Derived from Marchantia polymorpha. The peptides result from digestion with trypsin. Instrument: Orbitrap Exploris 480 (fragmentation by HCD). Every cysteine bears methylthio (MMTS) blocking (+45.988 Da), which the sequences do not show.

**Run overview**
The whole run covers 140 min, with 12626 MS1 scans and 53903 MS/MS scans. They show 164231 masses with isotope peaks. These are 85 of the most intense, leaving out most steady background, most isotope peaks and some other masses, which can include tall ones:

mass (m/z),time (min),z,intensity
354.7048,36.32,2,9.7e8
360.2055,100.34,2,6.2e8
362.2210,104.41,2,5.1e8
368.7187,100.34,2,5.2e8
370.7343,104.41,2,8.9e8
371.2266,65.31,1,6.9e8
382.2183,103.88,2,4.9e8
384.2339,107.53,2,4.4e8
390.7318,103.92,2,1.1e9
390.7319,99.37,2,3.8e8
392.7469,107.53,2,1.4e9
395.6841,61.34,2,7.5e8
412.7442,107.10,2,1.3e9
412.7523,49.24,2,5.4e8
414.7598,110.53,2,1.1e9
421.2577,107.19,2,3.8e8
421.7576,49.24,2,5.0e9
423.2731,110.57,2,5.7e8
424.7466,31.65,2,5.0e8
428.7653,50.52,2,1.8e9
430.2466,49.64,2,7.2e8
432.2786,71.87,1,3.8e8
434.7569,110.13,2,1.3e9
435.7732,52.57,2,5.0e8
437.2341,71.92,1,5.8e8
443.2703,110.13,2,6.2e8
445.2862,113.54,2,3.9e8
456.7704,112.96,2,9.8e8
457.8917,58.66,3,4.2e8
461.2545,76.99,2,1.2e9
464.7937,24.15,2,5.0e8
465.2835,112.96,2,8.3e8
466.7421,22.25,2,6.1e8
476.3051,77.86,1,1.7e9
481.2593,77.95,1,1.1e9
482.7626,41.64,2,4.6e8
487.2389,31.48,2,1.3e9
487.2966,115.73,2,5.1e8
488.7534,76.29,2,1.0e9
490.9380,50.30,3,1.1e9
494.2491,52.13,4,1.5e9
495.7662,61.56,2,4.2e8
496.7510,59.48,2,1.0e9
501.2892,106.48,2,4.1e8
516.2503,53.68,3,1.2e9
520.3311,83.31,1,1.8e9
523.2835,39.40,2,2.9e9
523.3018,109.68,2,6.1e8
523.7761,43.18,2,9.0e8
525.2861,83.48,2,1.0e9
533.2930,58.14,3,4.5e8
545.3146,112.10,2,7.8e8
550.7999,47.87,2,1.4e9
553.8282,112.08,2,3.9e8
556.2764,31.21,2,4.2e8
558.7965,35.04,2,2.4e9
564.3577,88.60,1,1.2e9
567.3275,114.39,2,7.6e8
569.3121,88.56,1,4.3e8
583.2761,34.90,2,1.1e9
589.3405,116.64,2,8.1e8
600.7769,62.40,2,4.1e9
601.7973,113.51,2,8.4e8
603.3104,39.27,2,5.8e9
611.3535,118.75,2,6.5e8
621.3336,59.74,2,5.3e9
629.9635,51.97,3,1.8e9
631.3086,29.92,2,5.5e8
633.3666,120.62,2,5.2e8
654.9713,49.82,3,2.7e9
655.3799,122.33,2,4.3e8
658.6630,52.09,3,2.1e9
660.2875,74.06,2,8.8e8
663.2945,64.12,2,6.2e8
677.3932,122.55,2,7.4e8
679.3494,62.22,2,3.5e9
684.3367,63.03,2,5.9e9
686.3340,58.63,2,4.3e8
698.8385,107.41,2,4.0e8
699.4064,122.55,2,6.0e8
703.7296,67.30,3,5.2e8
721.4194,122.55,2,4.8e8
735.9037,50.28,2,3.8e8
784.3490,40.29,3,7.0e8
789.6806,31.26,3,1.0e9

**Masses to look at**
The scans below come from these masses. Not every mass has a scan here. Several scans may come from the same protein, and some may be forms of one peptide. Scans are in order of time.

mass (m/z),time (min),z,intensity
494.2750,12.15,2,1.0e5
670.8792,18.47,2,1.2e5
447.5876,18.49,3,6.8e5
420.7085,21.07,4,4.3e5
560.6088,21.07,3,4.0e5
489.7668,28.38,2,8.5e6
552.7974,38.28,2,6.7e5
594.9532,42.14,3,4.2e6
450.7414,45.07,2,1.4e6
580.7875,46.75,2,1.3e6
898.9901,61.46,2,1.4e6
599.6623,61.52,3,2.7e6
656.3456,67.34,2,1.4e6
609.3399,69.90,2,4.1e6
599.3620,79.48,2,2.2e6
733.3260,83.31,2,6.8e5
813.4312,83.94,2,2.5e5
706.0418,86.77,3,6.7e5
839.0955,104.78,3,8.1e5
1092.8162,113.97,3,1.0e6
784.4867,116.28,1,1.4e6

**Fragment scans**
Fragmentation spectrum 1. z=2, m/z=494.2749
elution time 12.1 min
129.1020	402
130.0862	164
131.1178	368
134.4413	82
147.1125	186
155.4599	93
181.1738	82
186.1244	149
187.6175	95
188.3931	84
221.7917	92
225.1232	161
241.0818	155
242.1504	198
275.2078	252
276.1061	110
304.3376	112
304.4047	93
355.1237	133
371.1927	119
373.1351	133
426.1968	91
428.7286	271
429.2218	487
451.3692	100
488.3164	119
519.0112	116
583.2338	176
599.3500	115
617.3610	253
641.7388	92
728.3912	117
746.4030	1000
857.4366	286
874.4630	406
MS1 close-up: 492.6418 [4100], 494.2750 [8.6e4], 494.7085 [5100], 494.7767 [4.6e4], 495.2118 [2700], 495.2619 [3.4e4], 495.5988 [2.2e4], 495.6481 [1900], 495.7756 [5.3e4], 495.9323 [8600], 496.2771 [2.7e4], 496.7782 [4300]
Peptide call: IQEENVKK (confidence 99%)
Annotated peaks:
147.1125 y1+
275.2078 y2+
488.3164 y4+
617.3610 y5+
746.4030 y6+
874.4630 y7+
242.1504 b2+
371.1927 b3+
129.1020 y1-H2O+
130.0862 y1-NH3+
599.3500 y5-H2O+
728.3912 y6-H2O+
857.4366 y7-NH3+
428.7286 y7-H2O++
429.2218 y7-NH3++
225.1232 b2-NH3+
355.1237 int. EEN-H2O
373.1351 int. EEN

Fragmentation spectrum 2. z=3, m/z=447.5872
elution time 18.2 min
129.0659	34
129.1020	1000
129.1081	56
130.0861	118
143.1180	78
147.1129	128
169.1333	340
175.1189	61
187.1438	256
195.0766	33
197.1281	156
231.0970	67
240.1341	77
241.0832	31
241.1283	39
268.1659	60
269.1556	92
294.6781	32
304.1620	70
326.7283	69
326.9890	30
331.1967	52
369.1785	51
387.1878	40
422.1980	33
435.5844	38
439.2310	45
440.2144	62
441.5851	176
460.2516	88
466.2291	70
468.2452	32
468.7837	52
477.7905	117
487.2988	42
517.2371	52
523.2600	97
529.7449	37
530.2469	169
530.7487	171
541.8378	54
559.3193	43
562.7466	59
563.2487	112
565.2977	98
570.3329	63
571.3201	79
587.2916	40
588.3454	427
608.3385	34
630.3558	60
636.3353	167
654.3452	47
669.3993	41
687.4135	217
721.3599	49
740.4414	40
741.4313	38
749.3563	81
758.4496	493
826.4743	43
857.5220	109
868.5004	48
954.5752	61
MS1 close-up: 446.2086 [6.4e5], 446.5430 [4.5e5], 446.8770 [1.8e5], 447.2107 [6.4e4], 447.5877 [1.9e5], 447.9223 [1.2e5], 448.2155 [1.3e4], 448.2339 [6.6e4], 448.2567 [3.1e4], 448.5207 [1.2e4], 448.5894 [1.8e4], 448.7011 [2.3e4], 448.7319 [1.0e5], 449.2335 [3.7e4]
Peptide call: EEKPVAVTRPSK (confidence 99%)
Annotated peaks:
147.1129 y1+
331.1967 y3+
487.2988 y4+
588.3454 y5+
294.6781 y5++
687.4135 y6+
758.4496 y7+
857.5220 y8+
954.5752 y9+
477.7905 y9++
541.8378 y10++
387.1878 b3+
654.3452 b6+
129.1020 y1-H2O+
130.0861 y1-NH3+
570.3329 y5-H2O+
571.3201 y5-NH3+
669.3993 y6-H2O+
740.4414 y7-H2O+
741.4313 y7-NH3+
468.7837 y9-H2O++
241.0832 b2-H2O+
369.1785 b3-H2O+
466.2291 b4-H2O+
565.2977 b5-H2O+
636.3353 b6-H2O+
231.0970 a2+
441.5851 parent-H2O+++
169.1333 int. PV-CO
197.1281 int. PV
268.1659 int. PVA

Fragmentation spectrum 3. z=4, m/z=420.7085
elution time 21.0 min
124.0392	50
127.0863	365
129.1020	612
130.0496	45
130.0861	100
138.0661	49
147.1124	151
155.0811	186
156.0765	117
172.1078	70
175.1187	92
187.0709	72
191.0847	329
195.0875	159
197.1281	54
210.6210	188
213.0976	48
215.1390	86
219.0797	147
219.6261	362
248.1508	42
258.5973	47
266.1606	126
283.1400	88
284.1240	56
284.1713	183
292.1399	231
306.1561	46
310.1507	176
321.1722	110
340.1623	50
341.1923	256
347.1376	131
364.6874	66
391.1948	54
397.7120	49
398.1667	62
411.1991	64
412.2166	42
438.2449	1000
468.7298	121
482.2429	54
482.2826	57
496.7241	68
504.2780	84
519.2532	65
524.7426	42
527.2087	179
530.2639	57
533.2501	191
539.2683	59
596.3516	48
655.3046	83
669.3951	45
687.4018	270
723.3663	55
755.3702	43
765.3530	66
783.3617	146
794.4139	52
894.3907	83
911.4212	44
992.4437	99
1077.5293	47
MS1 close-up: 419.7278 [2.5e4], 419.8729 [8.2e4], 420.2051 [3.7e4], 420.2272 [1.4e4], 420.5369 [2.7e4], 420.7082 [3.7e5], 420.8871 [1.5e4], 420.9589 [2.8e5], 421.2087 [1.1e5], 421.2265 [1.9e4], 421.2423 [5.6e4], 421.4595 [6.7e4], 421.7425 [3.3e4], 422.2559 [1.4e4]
Peptide call: M[+15.9949]AQGAKPGEGGELPGHK (confidence 99%)
Annotated peaks:
147.1124 y1+
284.1713 y2+
341.1923 y3+
438.2449 y4+
219.6261 y4++
794.4139 y8+
397.7120 y8++
1077.5293 y11+
539.2683 y11++
219.0797 b2+
347.1376 b3+
129.1020 y1-H2O+
130.0861 y1-NH3+
266.1606 y2-H2O+
530.2639 y11-H2O++
155.0811 b2-CH4SO+
283.1400 b3-CH4SO+
340.1623 b4-CH4SO+
411.1991 b5-CH4SO+
191.0847 a2+
284.1240 int. PGE
292.1399 int. PGH
398.1667 int. PGEGG
412.2166 int. KPGE
527.2087 int. PGEGGE

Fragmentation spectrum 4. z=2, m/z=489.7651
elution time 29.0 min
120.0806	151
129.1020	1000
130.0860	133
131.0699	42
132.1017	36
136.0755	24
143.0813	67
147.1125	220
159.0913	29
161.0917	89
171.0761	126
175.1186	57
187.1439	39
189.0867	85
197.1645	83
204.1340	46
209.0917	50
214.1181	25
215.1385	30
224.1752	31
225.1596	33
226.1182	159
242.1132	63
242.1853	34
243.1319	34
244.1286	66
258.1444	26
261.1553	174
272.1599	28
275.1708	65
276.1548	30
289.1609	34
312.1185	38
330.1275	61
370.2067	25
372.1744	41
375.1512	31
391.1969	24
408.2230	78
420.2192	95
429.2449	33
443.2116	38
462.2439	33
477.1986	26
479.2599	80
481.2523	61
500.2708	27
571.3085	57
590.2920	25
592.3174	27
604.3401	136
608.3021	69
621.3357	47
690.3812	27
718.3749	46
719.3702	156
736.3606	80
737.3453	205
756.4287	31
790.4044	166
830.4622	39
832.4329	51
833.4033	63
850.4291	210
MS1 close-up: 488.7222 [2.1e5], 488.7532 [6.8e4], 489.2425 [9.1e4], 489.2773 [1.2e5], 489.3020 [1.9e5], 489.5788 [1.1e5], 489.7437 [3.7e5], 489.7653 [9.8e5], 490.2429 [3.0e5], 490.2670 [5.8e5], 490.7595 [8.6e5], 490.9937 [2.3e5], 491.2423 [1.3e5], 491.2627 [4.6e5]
Peptide call: KLEEAFNK (confidence 99%)
Annotated peaks:
147.1125 y1+
261.1553 y2+
408.2230 y3+
479.2599 y4+
608.3021 y5+
737.3453 y6+
850.4291 y7+
242.1853 b2+
500.2708 b4+
571.3085 b5+
718.3749 b6+
129.1020 y1-H2O+
130.0860 y1-NH3+
244.1286 y2-NH3+
391.1969 y3-NH3+
590.2920 y5-H2O+
833.4033 y7-NH3+
224.1752 b2-H2O+
225.1596 b2-NH3+
690.3812 a6+
481.2523 parent-NH3++
312.1185 int. EEA-H2O
330.1275 int. EEA
372.1744 int. LEE
443.2116 int. LEEA
477.1986 int. EEAF
120.0806 F immonium
Further peaks fit a co-eluting peptide: STADLASTGR (2+), giving y1+ 175.1186, b2+ 189.0867, b4+ 375.1512, y4+ 420.2192, y6+ 604.3401, y7+ 719.3702, y8+ 790.4044

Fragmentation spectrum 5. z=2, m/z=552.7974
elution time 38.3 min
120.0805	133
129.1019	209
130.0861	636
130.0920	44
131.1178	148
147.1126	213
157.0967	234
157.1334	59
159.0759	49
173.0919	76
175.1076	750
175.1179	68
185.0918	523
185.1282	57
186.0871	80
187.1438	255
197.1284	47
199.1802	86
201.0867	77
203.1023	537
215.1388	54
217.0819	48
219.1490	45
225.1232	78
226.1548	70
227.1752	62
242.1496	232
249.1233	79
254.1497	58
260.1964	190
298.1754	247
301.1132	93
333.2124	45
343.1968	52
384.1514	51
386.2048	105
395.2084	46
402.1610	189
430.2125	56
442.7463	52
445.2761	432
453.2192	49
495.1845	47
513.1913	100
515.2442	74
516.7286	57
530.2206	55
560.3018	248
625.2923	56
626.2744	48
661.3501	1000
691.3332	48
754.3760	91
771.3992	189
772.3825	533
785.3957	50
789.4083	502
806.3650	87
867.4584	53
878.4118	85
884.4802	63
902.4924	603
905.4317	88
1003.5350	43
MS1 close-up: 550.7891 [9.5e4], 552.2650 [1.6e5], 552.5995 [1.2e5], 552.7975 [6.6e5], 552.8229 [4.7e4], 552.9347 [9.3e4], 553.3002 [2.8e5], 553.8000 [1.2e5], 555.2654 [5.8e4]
Peptide call: TTLQTDGQLK (confidence 99%)
Annotated peaks:
147.1126 y1+
260.1964 y2+
445.2761 y4+
560.3018 y5+
661.3501 y6+
789.4083 y7+
395.2084 y7++
902.4924 y8+
1003.5350 y9+
203.1023 b2+
129.1019 y1-H2O+
130.0861 y1-NH3+
771.3992 y7-H2O+
772.3825 y7-NH3+
386.2048 y7-H2O++
884.4802 y8-H2O+
442.7463 y8-H2O++
185.0918 b2-H2O+
298.1754 b3-H2O+
175.1076 a2+
186.0871 int. GQ
187.1438 int. TL-CO
197.1284 int. TL-H2O
215.1388 int. TL
217.0819 int. TD
242.1496 int. LQ
301.1132 int. DGQ
343.1968 int. TLQ
402.1610 int. QTDG

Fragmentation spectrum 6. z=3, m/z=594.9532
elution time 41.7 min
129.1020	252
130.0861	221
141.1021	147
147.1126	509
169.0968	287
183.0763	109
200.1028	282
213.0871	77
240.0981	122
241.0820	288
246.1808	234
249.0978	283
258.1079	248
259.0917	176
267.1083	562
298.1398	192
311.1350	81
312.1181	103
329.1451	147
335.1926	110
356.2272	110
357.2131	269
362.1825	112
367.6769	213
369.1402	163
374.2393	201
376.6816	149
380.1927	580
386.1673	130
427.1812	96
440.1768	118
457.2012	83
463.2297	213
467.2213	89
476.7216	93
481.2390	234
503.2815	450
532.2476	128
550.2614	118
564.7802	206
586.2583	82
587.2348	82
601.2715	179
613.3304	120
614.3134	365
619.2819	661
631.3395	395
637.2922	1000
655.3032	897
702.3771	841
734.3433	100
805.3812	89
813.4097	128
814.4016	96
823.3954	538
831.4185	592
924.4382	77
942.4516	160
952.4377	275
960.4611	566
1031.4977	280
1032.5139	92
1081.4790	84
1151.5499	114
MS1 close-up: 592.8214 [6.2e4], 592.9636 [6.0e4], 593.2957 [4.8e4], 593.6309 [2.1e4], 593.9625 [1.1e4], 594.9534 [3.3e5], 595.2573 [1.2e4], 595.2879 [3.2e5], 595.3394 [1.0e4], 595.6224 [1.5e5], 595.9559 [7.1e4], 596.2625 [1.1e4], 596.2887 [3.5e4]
Peptide call: EHLTSSPAEEAQEQVK (confidence 99%)
Annotated peaks:
147.1126 y1+
246.1808 y2+
374.2393 y3+
503.2815 y4+
631.3395 y5+
702.3771 y6+
831.4185 y7+
960.4611 y8+
1031.4977 y9+
564.7802 y10++
267.1083 b2+
380.1927 b3+
481.2390 b4+
655.3032 b6+
376.6816 b7++
823.3954 b8+
952.4377 b9+
476.7216 b9++
1081.4790 b10+
129.1020 y1-H2O+
130.0861 y1-NH3+
356.2272 y3-H2O+
357.2131 y3-NH3+
613.3304 y5-H2O+
614.3134 y5-NH3+
813.4097 y7-H2O+
942.4516 y8-H2O+
249.0978 b2-H2O+
362.1825 b3-H2O+
463.2297 b4-H2O+
550.2614 b5-H2O+
637.2922 b6-H2O+
734.3433 b7-H2O+
367.6769 b7-H2O++
805.3812 b8-H2O+
924.4382 a9+
141.1021 int. PA-CO
169.0968 int. PA
200.1028 int. AQ
240.0981 int. QE-H2O
241.0820 int. EE-H2O
258.1079 int. QE
259.0917 int. EE
298.1398 int. PAE
311.1350 int. EAQ-H2O
329.1451 int. EAQ
386.1673 int. QEQ
427.1812 int. PAEE
457.2012 int. AQEQ

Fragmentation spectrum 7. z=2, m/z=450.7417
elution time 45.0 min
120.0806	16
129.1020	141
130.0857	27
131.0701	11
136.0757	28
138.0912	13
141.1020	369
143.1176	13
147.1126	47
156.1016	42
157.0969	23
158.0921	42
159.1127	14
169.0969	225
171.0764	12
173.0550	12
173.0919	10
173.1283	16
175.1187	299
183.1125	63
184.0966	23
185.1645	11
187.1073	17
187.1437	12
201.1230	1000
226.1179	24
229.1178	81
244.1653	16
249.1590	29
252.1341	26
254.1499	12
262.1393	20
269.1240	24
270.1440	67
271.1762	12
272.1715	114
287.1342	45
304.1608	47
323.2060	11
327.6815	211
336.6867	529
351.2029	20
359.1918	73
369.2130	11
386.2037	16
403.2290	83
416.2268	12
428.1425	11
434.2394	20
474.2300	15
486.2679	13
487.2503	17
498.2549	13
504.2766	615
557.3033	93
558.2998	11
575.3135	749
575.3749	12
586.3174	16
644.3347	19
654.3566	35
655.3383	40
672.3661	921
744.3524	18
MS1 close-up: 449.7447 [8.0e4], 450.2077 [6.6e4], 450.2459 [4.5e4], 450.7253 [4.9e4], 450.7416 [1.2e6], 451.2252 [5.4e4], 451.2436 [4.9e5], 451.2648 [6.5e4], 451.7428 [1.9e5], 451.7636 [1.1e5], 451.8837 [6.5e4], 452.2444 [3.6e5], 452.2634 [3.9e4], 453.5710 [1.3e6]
Peptide call: DLPATVER (confidence 99%)
Annotated peaks:
175.1187 y1+
304.1608 y2+
403.2290 y3+
504.2766 y4+
575.3135 y5+
672.3661 y6+
336.6867 y6++
229.1178 b2+
498.2549 b5+
158.0921 y1-NH3+
287.1342 y2-NH3+
386.2037 y3-NH3+
486.2679 y4-H2O+
487.2503 y4-NH3+
557.3033 y5-H2O+
654.3566 y6-H2O+
655.3383 y6-NH3+
327.6815 y6-H2O++
201.1230 a2+
141.1020 int. PA-CO
169.0969 int. PA
173.0919 int. AT
252.1341 int. PAT-H2O
270.1440 int. PAT
369.2130 int. PATV

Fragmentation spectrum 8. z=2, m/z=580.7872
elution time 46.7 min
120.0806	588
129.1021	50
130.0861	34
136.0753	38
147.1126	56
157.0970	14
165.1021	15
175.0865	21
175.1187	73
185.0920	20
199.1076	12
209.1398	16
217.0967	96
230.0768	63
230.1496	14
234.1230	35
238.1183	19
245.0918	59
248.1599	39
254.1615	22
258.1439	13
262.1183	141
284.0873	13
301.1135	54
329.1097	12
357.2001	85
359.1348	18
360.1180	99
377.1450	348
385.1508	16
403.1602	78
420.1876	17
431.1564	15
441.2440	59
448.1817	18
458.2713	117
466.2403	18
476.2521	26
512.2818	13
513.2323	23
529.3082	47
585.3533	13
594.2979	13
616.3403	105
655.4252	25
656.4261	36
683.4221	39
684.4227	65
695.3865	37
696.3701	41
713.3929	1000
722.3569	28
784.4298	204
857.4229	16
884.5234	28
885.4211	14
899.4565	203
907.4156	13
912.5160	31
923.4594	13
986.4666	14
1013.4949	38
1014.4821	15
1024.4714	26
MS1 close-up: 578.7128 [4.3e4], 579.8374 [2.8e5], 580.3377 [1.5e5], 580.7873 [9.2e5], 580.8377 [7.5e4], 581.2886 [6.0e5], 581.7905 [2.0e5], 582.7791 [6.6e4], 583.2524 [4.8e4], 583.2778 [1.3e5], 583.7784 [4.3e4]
Peptide call: FNDAPSAPSVR (confidence 99%)
Annotated peaks:
175.1187 y1+
458.2713 y4+
529.3082 y5+
616.3403 y6+
713.3929 y7+
357.2001 y7++
784.4298 y8+
899.4565 y9+
1013.4949 y10+
262.1183 b2+
377.1450 b3+
448.1817 b4+
441.2440 y4-NH3+
512.2818 y5-NH3+
695.3865 y7-H2O+
696.3701 y7-NH3+
245.0918 b2-NH3+
359.1348 b3-H2O+
360.1180 b3-NH3+
431.1564 b4-NH3+
234.1230 a2+
420.1876 a4+
157.0970 int. PS-CO
185.0920 int. PS
230.0768 int. ND
301.1135 int. NDA
120.0806 F immonium

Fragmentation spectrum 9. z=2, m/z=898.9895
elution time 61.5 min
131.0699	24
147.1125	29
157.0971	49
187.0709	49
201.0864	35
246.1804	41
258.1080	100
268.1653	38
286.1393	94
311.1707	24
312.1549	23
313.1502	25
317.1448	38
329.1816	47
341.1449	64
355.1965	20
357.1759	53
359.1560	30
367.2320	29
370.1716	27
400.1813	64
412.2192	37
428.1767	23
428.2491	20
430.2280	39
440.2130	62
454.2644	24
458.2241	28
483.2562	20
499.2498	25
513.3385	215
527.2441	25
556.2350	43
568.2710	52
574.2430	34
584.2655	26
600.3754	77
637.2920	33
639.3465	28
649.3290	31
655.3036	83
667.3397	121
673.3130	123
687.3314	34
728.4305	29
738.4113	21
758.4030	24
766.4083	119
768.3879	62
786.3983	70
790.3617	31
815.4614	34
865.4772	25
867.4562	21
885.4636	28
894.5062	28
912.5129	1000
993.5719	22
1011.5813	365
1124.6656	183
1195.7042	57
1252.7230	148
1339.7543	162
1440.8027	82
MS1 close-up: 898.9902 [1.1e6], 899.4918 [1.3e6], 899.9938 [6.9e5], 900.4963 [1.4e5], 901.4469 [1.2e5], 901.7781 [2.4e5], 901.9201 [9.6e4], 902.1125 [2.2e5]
Peptide call: VGEATSGAIVPSQSPAVVK (confidence 99%)
Annotated peaks:
147.1125 y1+
246.1804 y2+
513.3385 y5+
600.3754 y6+
728.4305 y7+
815.4614 y8+
912.5129 y9+
1011.5813 y10+
1124.6656 y11+
1195.7042 y12+
1252.7230 y13+
1339.7543 y14+
1440.8027 y15+
157.0971 b2+
286.1393 b3+
357.1759 b4+
458.2241 b5+
673.3130 b8+
786.3983 b9+
885.4636 b10+
894.5062 y9-H2O+
993.5719 y10-H2O+
440.2130 b5-H2O+
527.2441 b6-H2O+
584.2655 b7-H2O+
655.3036 b8-H2O+
768.3879 b9-H2O+
867.4562 b10-H2O+
329.1816 a4+
430.2280 a5+
758.4030 a9+
187.0709 int. GE
201.0864 int. EA
258.1080 int. GEA
268.1653 int. PAV
313.1502 int. PSQ
317.1448 int. ATSG
355.1965 int. SPAV
359.1560 int. GEAT
367.2320 int. PAVV
400.1813 int. PSQS
412.2192 int. VPSQ
568.2710 int. PSQSPA

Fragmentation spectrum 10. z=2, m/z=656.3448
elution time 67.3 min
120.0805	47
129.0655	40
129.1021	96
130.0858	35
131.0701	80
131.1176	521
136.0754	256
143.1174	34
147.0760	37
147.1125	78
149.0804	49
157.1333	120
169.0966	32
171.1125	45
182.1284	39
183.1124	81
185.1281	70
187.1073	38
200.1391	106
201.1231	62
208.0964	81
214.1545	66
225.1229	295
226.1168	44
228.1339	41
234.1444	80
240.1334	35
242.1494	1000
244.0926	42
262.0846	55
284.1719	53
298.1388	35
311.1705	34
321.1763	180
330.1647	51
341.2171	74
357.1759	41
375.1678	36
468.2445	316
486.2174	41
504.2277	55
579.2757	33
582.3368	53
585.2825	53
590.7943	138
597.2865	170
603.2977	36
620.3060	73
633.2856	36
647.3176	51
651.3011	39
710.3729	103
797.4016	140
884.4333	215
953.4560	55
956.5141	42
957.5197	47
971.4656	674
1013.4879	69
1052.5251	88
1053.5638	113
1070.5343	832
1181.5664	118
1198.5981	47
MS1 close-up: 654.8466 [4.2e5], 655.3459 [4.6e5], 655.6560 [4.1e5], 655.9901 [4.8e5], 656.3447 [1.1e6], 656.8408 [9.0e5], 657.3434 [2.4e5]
Peptide call: IQVSSSLEFSSK (confidence 99%)
Annotated peaks:
147.1125 y1+
234.1444 y2+
321.1763 y3+
468.2445 y4+
597.2865 y5+
710.3729 y6+
797.4016 y7+
884.4333 y8+
971.4656 y9+
1070.5343 y10+
1198.5981 y11+
242.1494 b2+
341.2171 b3+
129.1021 y1-H2O+
130.0858 y1-NH3+
579.2757 y5-H2O+
953.4560 y9-H2O+
1052.5251 y10-H2O+
1181.5664 y11-NH3+
590.7943 y11-H2O++
225.1229 b2-NH3+
585.2825 b6-NH3+
214.1545 a2+
169.0966 int. VS-H2O
183.1124 int. SL-H2O
187.1073 int. VS
200.1391 int. QV-CO
201.1231 int. SL
228.1339 int. QV
330.1647 int. SLE
120.0805 F immonium

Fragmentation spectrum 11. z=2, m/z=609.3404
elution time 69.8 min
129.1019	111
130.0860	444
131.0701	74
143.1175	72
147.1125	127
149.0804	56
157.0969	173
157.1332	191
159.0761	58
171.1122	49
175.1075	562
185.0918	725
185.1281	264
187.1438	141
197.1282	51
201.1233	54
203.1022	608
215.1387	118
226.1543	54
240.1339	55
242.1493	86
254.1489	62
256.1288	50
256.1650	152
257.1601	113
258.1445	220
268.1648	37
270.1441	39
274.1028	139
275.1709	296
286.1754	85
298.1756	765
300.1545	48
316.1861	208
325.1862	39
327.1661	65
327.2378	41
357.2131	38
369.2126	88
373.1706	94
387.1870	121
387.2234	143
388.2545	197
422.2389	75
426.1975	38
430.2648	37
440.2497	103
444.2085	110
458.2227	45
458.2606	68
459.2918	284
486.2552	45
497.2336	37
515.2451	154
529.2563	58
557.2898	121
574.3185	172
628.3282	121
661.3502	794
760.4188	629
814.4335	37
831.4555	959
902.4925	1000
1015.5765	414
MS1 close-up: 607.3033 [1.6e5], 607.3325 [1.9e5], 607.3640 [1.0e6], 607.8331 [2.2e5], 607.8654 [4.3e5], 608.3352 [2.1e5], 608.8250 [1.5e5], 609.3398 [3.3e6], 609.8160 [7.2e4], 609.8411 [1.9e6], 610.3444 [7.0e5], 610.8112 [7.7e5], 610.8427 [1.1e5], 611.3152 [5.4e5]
Peptide call: TTLAAVSDALQK (confidence 99%)
Annotated peaks:
147.1125 y1+
275.1709 y2+
388.2545 y3+
459.2918 y4+
574.3185 y5+
661.3502 y6+
760.4188 y7+
831.4555 y8+
902.4925 y9+
1015.5765 y10+
203.1022 b2+
316.1861 b3+
387.2234 b4+
458.2606 b5+
129.1019 y1-H2O+
130.0860 y1-NH3+
257.1601 y2-H2O+
258.1445 y2-NH3+
557.2898 y5-NH3+
814.4335 y8-NH3+
185.0918 b2-H2O+
298.1756 b3-H2O+
369.2126 b4-H2O+
440.2497 b5-H2O+
175.1075 a2+
430.2648 a5+
143.1175 int. AV-CO
157.1332 int. LA-CO
171.1122 int. AV
185.1281 int. LA
187.1438 int. TL-CO
197.1282 int. TL-H2O
215.1387 int. TL
242.1493 int. LQ
256.1650 int. LAA
268.1648 int. TLA-H2O
274.1028 int. SDA
286.1754 int. TLA
300.1545 int. DAL
357.2131 int. TLAA
373.1706 int. AVSD
387.1870 int. SDAL

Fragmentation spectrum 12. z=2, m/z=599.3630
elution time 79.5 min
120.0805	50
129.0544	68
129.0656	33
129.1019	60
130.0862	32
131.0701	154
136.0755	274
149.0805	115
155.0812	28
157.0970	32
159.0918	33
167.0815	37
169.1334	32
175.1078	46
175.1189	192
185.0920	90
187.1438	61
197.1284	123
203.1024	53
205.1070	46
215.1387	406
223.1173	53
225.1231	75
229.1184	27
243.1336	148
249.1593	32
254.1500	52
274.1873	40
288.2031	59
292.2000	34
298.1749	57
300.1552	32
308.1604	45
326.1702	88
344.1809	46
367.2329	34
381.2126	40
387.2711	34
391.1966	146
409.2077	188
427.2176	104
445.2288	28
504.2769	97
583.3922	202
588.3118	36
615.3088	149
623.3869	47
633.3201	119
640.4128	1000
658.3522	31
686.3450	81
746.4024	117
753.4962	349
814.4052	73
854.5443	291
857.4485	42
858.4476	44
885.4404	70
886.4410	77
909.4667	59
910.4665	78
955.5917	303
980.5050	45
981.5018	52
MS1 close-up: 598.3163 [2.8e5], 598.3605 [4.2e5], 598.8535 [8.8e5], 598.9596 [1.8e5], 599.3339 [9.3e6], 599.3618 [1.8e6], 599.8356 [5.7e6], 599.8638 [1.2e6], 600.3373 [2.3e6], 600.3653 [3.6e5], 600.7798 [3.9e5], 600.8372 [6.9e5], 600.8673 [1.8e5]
Peptide call: ELTTIGPVIVR (confidence 99%)
Annotated peaks:
175.1189 y1+
274.1873 y2+
387.2711 y3+
583.3922 y5+
292.2000 y5++
640.4128 y6+
753.4962 y7+
854.5443 y8+
955.5917 y9+
243.1336 b2+
344.1809 b3+
445.2288 b4+
623.3869 y6-NH3+
225.1231 b2-H2O+
326.1702 b3-H2O+
427.2176 b4-H2O+
215.1387 a2+
155.0812 int. GP
169.1334 int. PV-CO
175.1078 int. TT-CO
185.0920 int. TT-H2O
197.1284 int. PV
203.1024 int. TT
254.1500 int. GPV
367.2329 int. IGPV
Further peaks fit a co-eluting peptide: RVETEAQAYLESEIR (3+), giving y2+ 288.2031, y4+ 504.2769, b5+ 615.3088, y5+ 633.3201, b6+ 686.3450, y6+ 746.4024, b7+ 814.4052, b8+ 885.4404, y7+ 909.4667, y8+ 980.5050

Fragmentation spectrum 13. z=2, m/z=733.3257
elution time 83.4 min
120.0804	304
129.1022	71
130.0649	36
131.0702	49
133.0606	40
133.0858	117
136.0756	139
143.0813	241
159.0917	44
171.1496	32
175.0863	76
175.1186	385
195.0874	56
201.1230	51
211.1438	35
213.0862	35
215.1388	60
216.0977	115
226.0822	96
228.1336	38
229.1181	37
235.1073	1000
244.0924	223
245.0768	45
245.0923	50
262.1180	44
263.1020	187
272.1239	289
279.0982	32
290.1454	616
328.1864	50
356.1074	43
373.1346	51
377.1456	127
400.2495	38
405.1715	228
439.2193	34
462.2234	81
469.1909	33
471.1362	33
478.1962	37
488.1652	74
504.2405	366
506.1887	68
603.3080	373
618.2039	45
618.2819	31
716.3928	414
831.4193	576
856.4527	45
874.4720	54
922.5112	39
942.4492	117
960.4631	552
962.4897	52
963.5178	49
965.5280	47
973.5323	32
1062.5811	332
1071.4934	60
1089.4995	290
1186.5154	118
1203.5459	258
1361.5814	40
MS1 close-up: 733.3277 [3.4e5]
Peptide call: DFNEEDLVVDDR (confidence 99%)
Annotated peaks:
175.1186 y1+
290.1454 y2+
405.1715 y3+
504.2405 y4+
603.3080 y5+
716.3928 y6+
831.4193 y7+
960.4631 y8+
1089.4995 y9+
1203.5459 y10+
263.1020 b2+
377.1456 b3+
506.1887 b4+
942.4492 y8-H2O+
1071.4934 y9-H2O+
1186.5154 y10-NH3+
245.0923 b2-H2O+
618.2039 b5-NH3+
235.1073 a2+
478.1962 a4+
201.1230 int. DL-CO
216.0977 int. NE-CO
226.0822 int. NE-H2O
229.1181 int. DL
244.0924 int. NE
245.0768 int. ED
262.1180 int. FN
328.1864 int. DLV
373.1346 int. NEE
488.1652 int. NEED
120.0804 F immonium

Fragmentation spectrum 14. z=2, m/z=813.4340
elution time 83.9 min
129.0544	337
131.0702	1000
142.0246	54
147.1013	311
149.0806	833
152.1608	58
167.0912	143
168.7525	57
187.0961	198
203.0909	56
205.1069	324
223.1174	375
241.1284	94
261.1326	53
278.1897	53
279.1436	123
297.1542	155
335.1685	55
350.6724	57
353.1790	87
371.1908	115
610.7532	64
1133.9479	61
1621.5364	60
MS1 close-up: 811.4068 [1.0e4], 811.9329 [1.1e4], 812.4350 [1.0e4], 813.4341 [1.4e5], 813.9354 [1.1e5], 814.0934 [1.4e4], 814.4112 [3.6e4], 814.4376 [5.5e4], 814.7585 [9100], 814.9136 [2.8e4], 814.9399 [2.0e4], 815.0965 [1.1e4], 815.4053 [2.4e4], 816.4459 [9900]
Peptide call: not identified

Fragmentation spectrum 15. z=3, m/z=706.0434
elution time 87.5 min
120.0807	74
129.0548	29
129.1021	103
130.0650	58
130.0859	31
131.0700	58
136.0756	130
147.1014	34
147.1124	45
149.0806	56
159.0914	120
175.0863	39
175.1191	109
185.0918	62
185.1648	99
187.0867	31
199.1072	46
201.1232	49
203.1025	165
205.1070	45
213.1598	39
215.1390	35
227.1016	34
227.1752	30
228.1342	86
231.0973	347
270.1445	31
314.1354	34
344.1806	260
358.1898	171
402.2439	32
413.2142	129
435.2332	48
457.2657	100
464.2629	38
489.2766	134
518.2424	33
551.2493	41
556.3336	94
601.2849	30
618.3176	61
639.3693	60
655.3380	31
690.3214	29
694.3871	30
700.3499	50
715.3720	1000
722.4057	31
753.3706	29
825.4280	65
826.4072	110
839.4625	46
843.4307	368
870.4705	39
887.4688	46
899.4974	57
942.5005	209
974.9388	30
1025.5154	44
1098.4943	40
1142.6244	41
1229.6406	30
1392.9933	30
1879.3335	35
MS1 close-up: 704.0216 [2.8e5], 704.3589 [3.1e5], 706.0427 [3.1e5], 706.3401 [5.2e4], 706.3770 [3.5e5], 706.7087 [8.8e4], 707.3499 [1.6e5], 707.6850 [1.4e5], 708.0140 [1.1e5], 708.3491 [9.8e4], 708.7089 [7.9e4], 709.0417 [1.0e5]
Peptide call: TELIVTTESSLVQPESAGVR (confidence 99%)
Annotated peaks:
175.1191 y1+
402.2439 y4+
489.2766 y5+
618.3176 y6+
715.3720 y7+
358.1898 y7++
843.4307 y8+
942.5005 y9+
1142.6244 y11+
1229.6406 y12+
231.0973 b2+
344.1806 b3+
457.2657 b4+
556.3336 b5+
887.4688 b8+
825.4280 y8-H2O+
826.4072 y8-NH3+
413.2142 y8-H2O++
639.3693 b6-H2O+
203.1025 a2+
185.1648 int. IV-CO
199.1072 int. PE-CO
201.1232 int. VT
213.1598 int. IV
227.1016 int. PE
227.1752 int. LI
228.1342 int. VQ
314.1354 int. PES

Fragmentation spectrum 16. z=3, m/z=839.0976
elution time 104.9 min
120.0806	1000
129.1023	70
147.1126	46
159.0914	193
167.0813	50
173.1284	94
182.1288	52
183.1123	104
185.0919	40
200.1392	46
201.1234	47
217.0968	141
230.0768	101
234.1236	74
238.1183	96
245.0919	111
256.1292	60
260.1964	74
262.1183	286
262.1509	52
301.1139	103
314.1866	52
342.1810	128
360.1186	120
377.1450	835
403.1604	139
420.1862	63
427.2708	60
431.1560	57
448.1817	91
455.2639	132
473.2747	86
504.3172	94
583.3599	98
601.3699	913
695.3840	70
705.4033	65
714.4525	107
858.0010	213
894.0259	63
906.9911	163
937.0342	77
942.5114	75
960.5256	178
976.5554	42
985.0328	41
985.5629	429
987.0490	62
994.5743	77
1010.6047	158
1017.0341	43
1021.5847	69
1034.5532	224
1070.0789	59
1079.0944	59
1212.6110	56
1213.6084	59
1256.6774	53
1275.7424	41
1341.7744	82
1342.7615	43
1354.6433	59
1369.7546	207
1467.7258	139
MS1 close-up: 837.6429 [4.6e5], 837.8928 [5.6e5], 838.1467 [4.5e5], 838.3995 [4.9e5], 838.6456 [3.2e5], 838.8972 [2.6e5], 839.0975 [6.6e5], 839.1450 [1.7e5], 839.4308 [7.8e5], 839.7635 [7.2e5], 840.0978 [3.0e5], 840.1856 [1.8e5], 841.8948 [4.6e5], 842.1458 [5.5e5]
Relative to scan 8, the neutral mass is about 1354.71 Da heavier. Recurring here: that scan's b2+, b3+ and b4+. Moved by the same mass, divided by the ion's charge: that scan's y7++ to 1034.5532 (y19++ here).
Peptide call: FNDAPSAPSVRPVS[+79.9663]PAQLPPFLK (confidence 95%)
Annotated peaks:
147.1126 y1+
260.1964 y2+
504.3172 y4+
601.3699 y5+
714.4525 y6+
1010.6047 y9+
906.9911 y16++
942.5114 y17++
1034.5532 y19++
1070.0789 y20++
262.1183 b2+
377.1450 b3+
448.1817 b4+
129.1023 y1-H2O+
1275.7424 y12-H3PO4+
858.0010 y16-H3PO4++
937.0342 y18-H3PO4++
985.5629 y19-H3PO4++
245.0919 b2-NH3+
360.1186 b3-NH3+
431.1560 b4-NH3+
234.1236 a2+
420.1862 a4+
167.0813 int. PS-H2O
185.0919 int. PS
230.0768 int. ND
238.1183 int. APS-H2O
256.1292 int. APS
301.1139 int. NDA
342.1810 int. PPF
455.2639 int. LPPF
120.0806 F immonium

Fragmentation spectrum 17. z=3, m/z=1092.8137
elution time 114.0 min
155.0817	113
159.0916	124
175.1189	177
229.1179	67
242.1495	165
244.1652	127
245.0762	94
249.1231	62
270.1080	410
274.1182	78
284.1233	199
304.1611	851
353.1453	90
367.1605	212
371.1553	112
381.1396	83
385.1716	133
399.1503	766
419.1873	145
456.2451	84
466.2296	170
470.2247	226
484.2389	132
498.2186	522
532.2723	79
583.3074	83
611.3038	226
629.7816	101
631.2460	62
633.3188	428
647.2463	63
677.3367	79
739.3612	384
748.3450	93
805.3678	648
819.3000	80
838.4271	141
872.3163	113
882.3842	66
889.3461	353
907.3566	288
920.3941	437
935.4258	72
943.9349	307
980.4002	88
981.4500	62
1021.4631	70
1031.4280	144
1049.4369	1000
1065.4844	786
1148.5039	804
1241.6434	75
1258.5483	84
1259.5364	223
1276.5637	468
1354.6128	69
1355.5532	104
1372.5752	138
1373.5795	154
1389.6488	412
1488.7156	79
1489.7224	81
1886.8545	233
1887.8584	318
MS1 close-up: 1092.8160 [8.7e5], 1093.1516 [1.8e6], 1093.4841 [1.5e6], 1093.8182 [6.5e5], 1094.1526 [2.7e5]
Peptide call: EFSWDGNAPGETVPGDEVLQVEDGDTLDER (confidence 99%)
Annotated peaks:
175.1189 y1+
304.1611 y2+
419.1873 y3+
532.2723 y4+
633.3188 y5+
748.3450 y6+
805.3678 y7+
920.3941 y8+
1049.4369 y9+
1148.5039 y10+
1276.5637 y11+
1389.6488 y12+
1488.7156 y13+
1886.8545 y17+
943.9349 y17++
907.3566 b8+
1031.4280 y9-H2O+
1258.5483 y11-H2O+
1259.5364 y11-NH3+
629.7816 y11-H2O++
935.4258 y17-NH3++
647.2463 b5-H2O+
819.3000 b7-NH3+
889.3461 b8-H2O+
1372.5752 b13-H2O+
249.1231 a2+
155.0817 int. PG
229.1179 int. EV
242.1495 int. LQ
245.0762 int. DE
270.1080 int. PGD
274.1182 int. SW
284.1233 int. PGE
385.1716 int. PGET
399.1503 int. PGDE
484.2389 int. PGETV
498.2186 int. PGDEV
611.3038 int. PGDEVL
159.0916 W immonium
1373.5795 b13-H2O+ iso1
1489.7224 y13+ iso1
1887.8584 y17+ iso1

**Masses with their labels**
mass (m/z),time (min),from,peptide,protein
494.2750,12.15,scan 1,IQEENVKK,Enhancer of mRNA-decapping protein 4 C-terminal domain-containing protein (A0A176WFF4)
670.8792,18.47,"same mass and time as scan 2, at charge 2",EEKPVAVTRPSK,glutamate synthase (NADH) (A0AAF6AU64)
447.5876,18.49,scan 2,EEKPVAVTRPSK,glutamate synthase (NADH) (A0AAF6AU64)
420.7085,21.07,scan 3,M[+15.9949]AQGAKPGEGGELPGHK,glutamate synthase (NADH) (A0AAF6AU64)
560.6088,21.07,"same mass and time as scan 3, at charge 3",M[+15.9949]AQGAKPGEGGELPGHK,glutamate synthase (NADH) (A0AAF6AU64)
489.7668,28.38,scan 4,KLEEAFNK,Enhancer of mRNA-decapping protein 4 C-terminal domain-containing protein (A0A176WFF4)
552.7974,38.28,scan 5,TTLQTDGQLK,glutamate synthase (NADH) (A0AAF6AU64)
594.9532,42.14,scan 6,EHLTSSPAEEAQEQVK,Enhancer of mRNA-decapping protein 4 C-terminal domain-containing protein (A0A176WFF4)
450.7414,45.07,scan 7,DLPATVER,Enhancer of mRNA-decapping protein 4 C-terminal domain-containing protein (A0A176WFF4)
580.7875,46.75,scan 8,FNDAPSAPSVR,Enhancer of mRNA-decapping protein 4 C-terminal domain-containing protein (A0A176WFF4)
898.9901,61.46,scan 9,VGEATSGAIVPSQSPAVVK,Enhancer of mRNA-decapping protein 4 C-terminal domain-containing protein (A0A176WFF4)
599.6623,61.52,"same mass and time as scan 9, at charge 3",VGEATSGAIVPSQSPAVVK,Enhancer of mRNA-decapping protein 4 C-terminal domain-containing protein (A0A176WFF4)
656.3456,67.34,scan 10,IQVSSSLEFSSK,Enhancer of mRNA-decapping protein 4 C-terminal domain-containing protein (A0A176WFF4)
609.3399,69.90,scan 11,TTLAAVSDALQK,Enhancer of mRNA-decapping protein 4 C-terminal domain-containing protein (A0A176WFF4)
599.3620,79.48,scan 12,ELTTIGPVIVR,Enhancer of mRNA-decapping protein 4 C-terminal domain-containing protein (A0A176WFF4)
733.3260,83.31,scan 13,DFNEEDLVVDDR,glutamate synthase (NADH) (A0AAF6AU64)
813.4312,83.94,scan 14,not assigned,-
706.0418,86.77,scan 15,TELIVTTESSLVQPESAGVR,Enhancer of mRNA-decapping protein 4 C-terminal domain-containing protein (A0A176WFF4)
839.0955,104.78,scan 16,FNDAPSAPSVRPVS[+79.9663]PAQLPPFLK,Enhancer of mRNA-decapping protein 4 C-terminal domain-containing protein (A0A176WFF4)
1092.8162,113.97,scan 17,EFSWDGNAPGETVPGDEVLQVEDGDTLDER,Enhancer of mRNA-decapping protein 4 C-terminal domain-containing protein (A0A176WFF4)
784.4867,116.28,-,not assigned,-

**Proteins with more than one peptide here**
- Scans 1, 4, 6, 7, 8, 9, 10, 11, 12, 15, 16 and 17: 12 peptides of Enhancer of mRNA-decapping protein 4 C-terminal domain-containing protein (AXG93_4421s1190, A0A176WFF4). These scans cover residues 807-829, 982-1001, 1019-1076, 1082-1100, 1220-1227, 1249-1256, 1261-1271, 1280-1291 and 1465-1472 of its 1590 residues.
- Scans 2, 3, 5 and 13: 4 peptides of glutamate synthase (NADH) (Mp_1g25420, A0AAF6AU64). These scans cover residues 1119-1135, 1252-1261, 1727-1738 and 2229-2240 of its 2331 residues.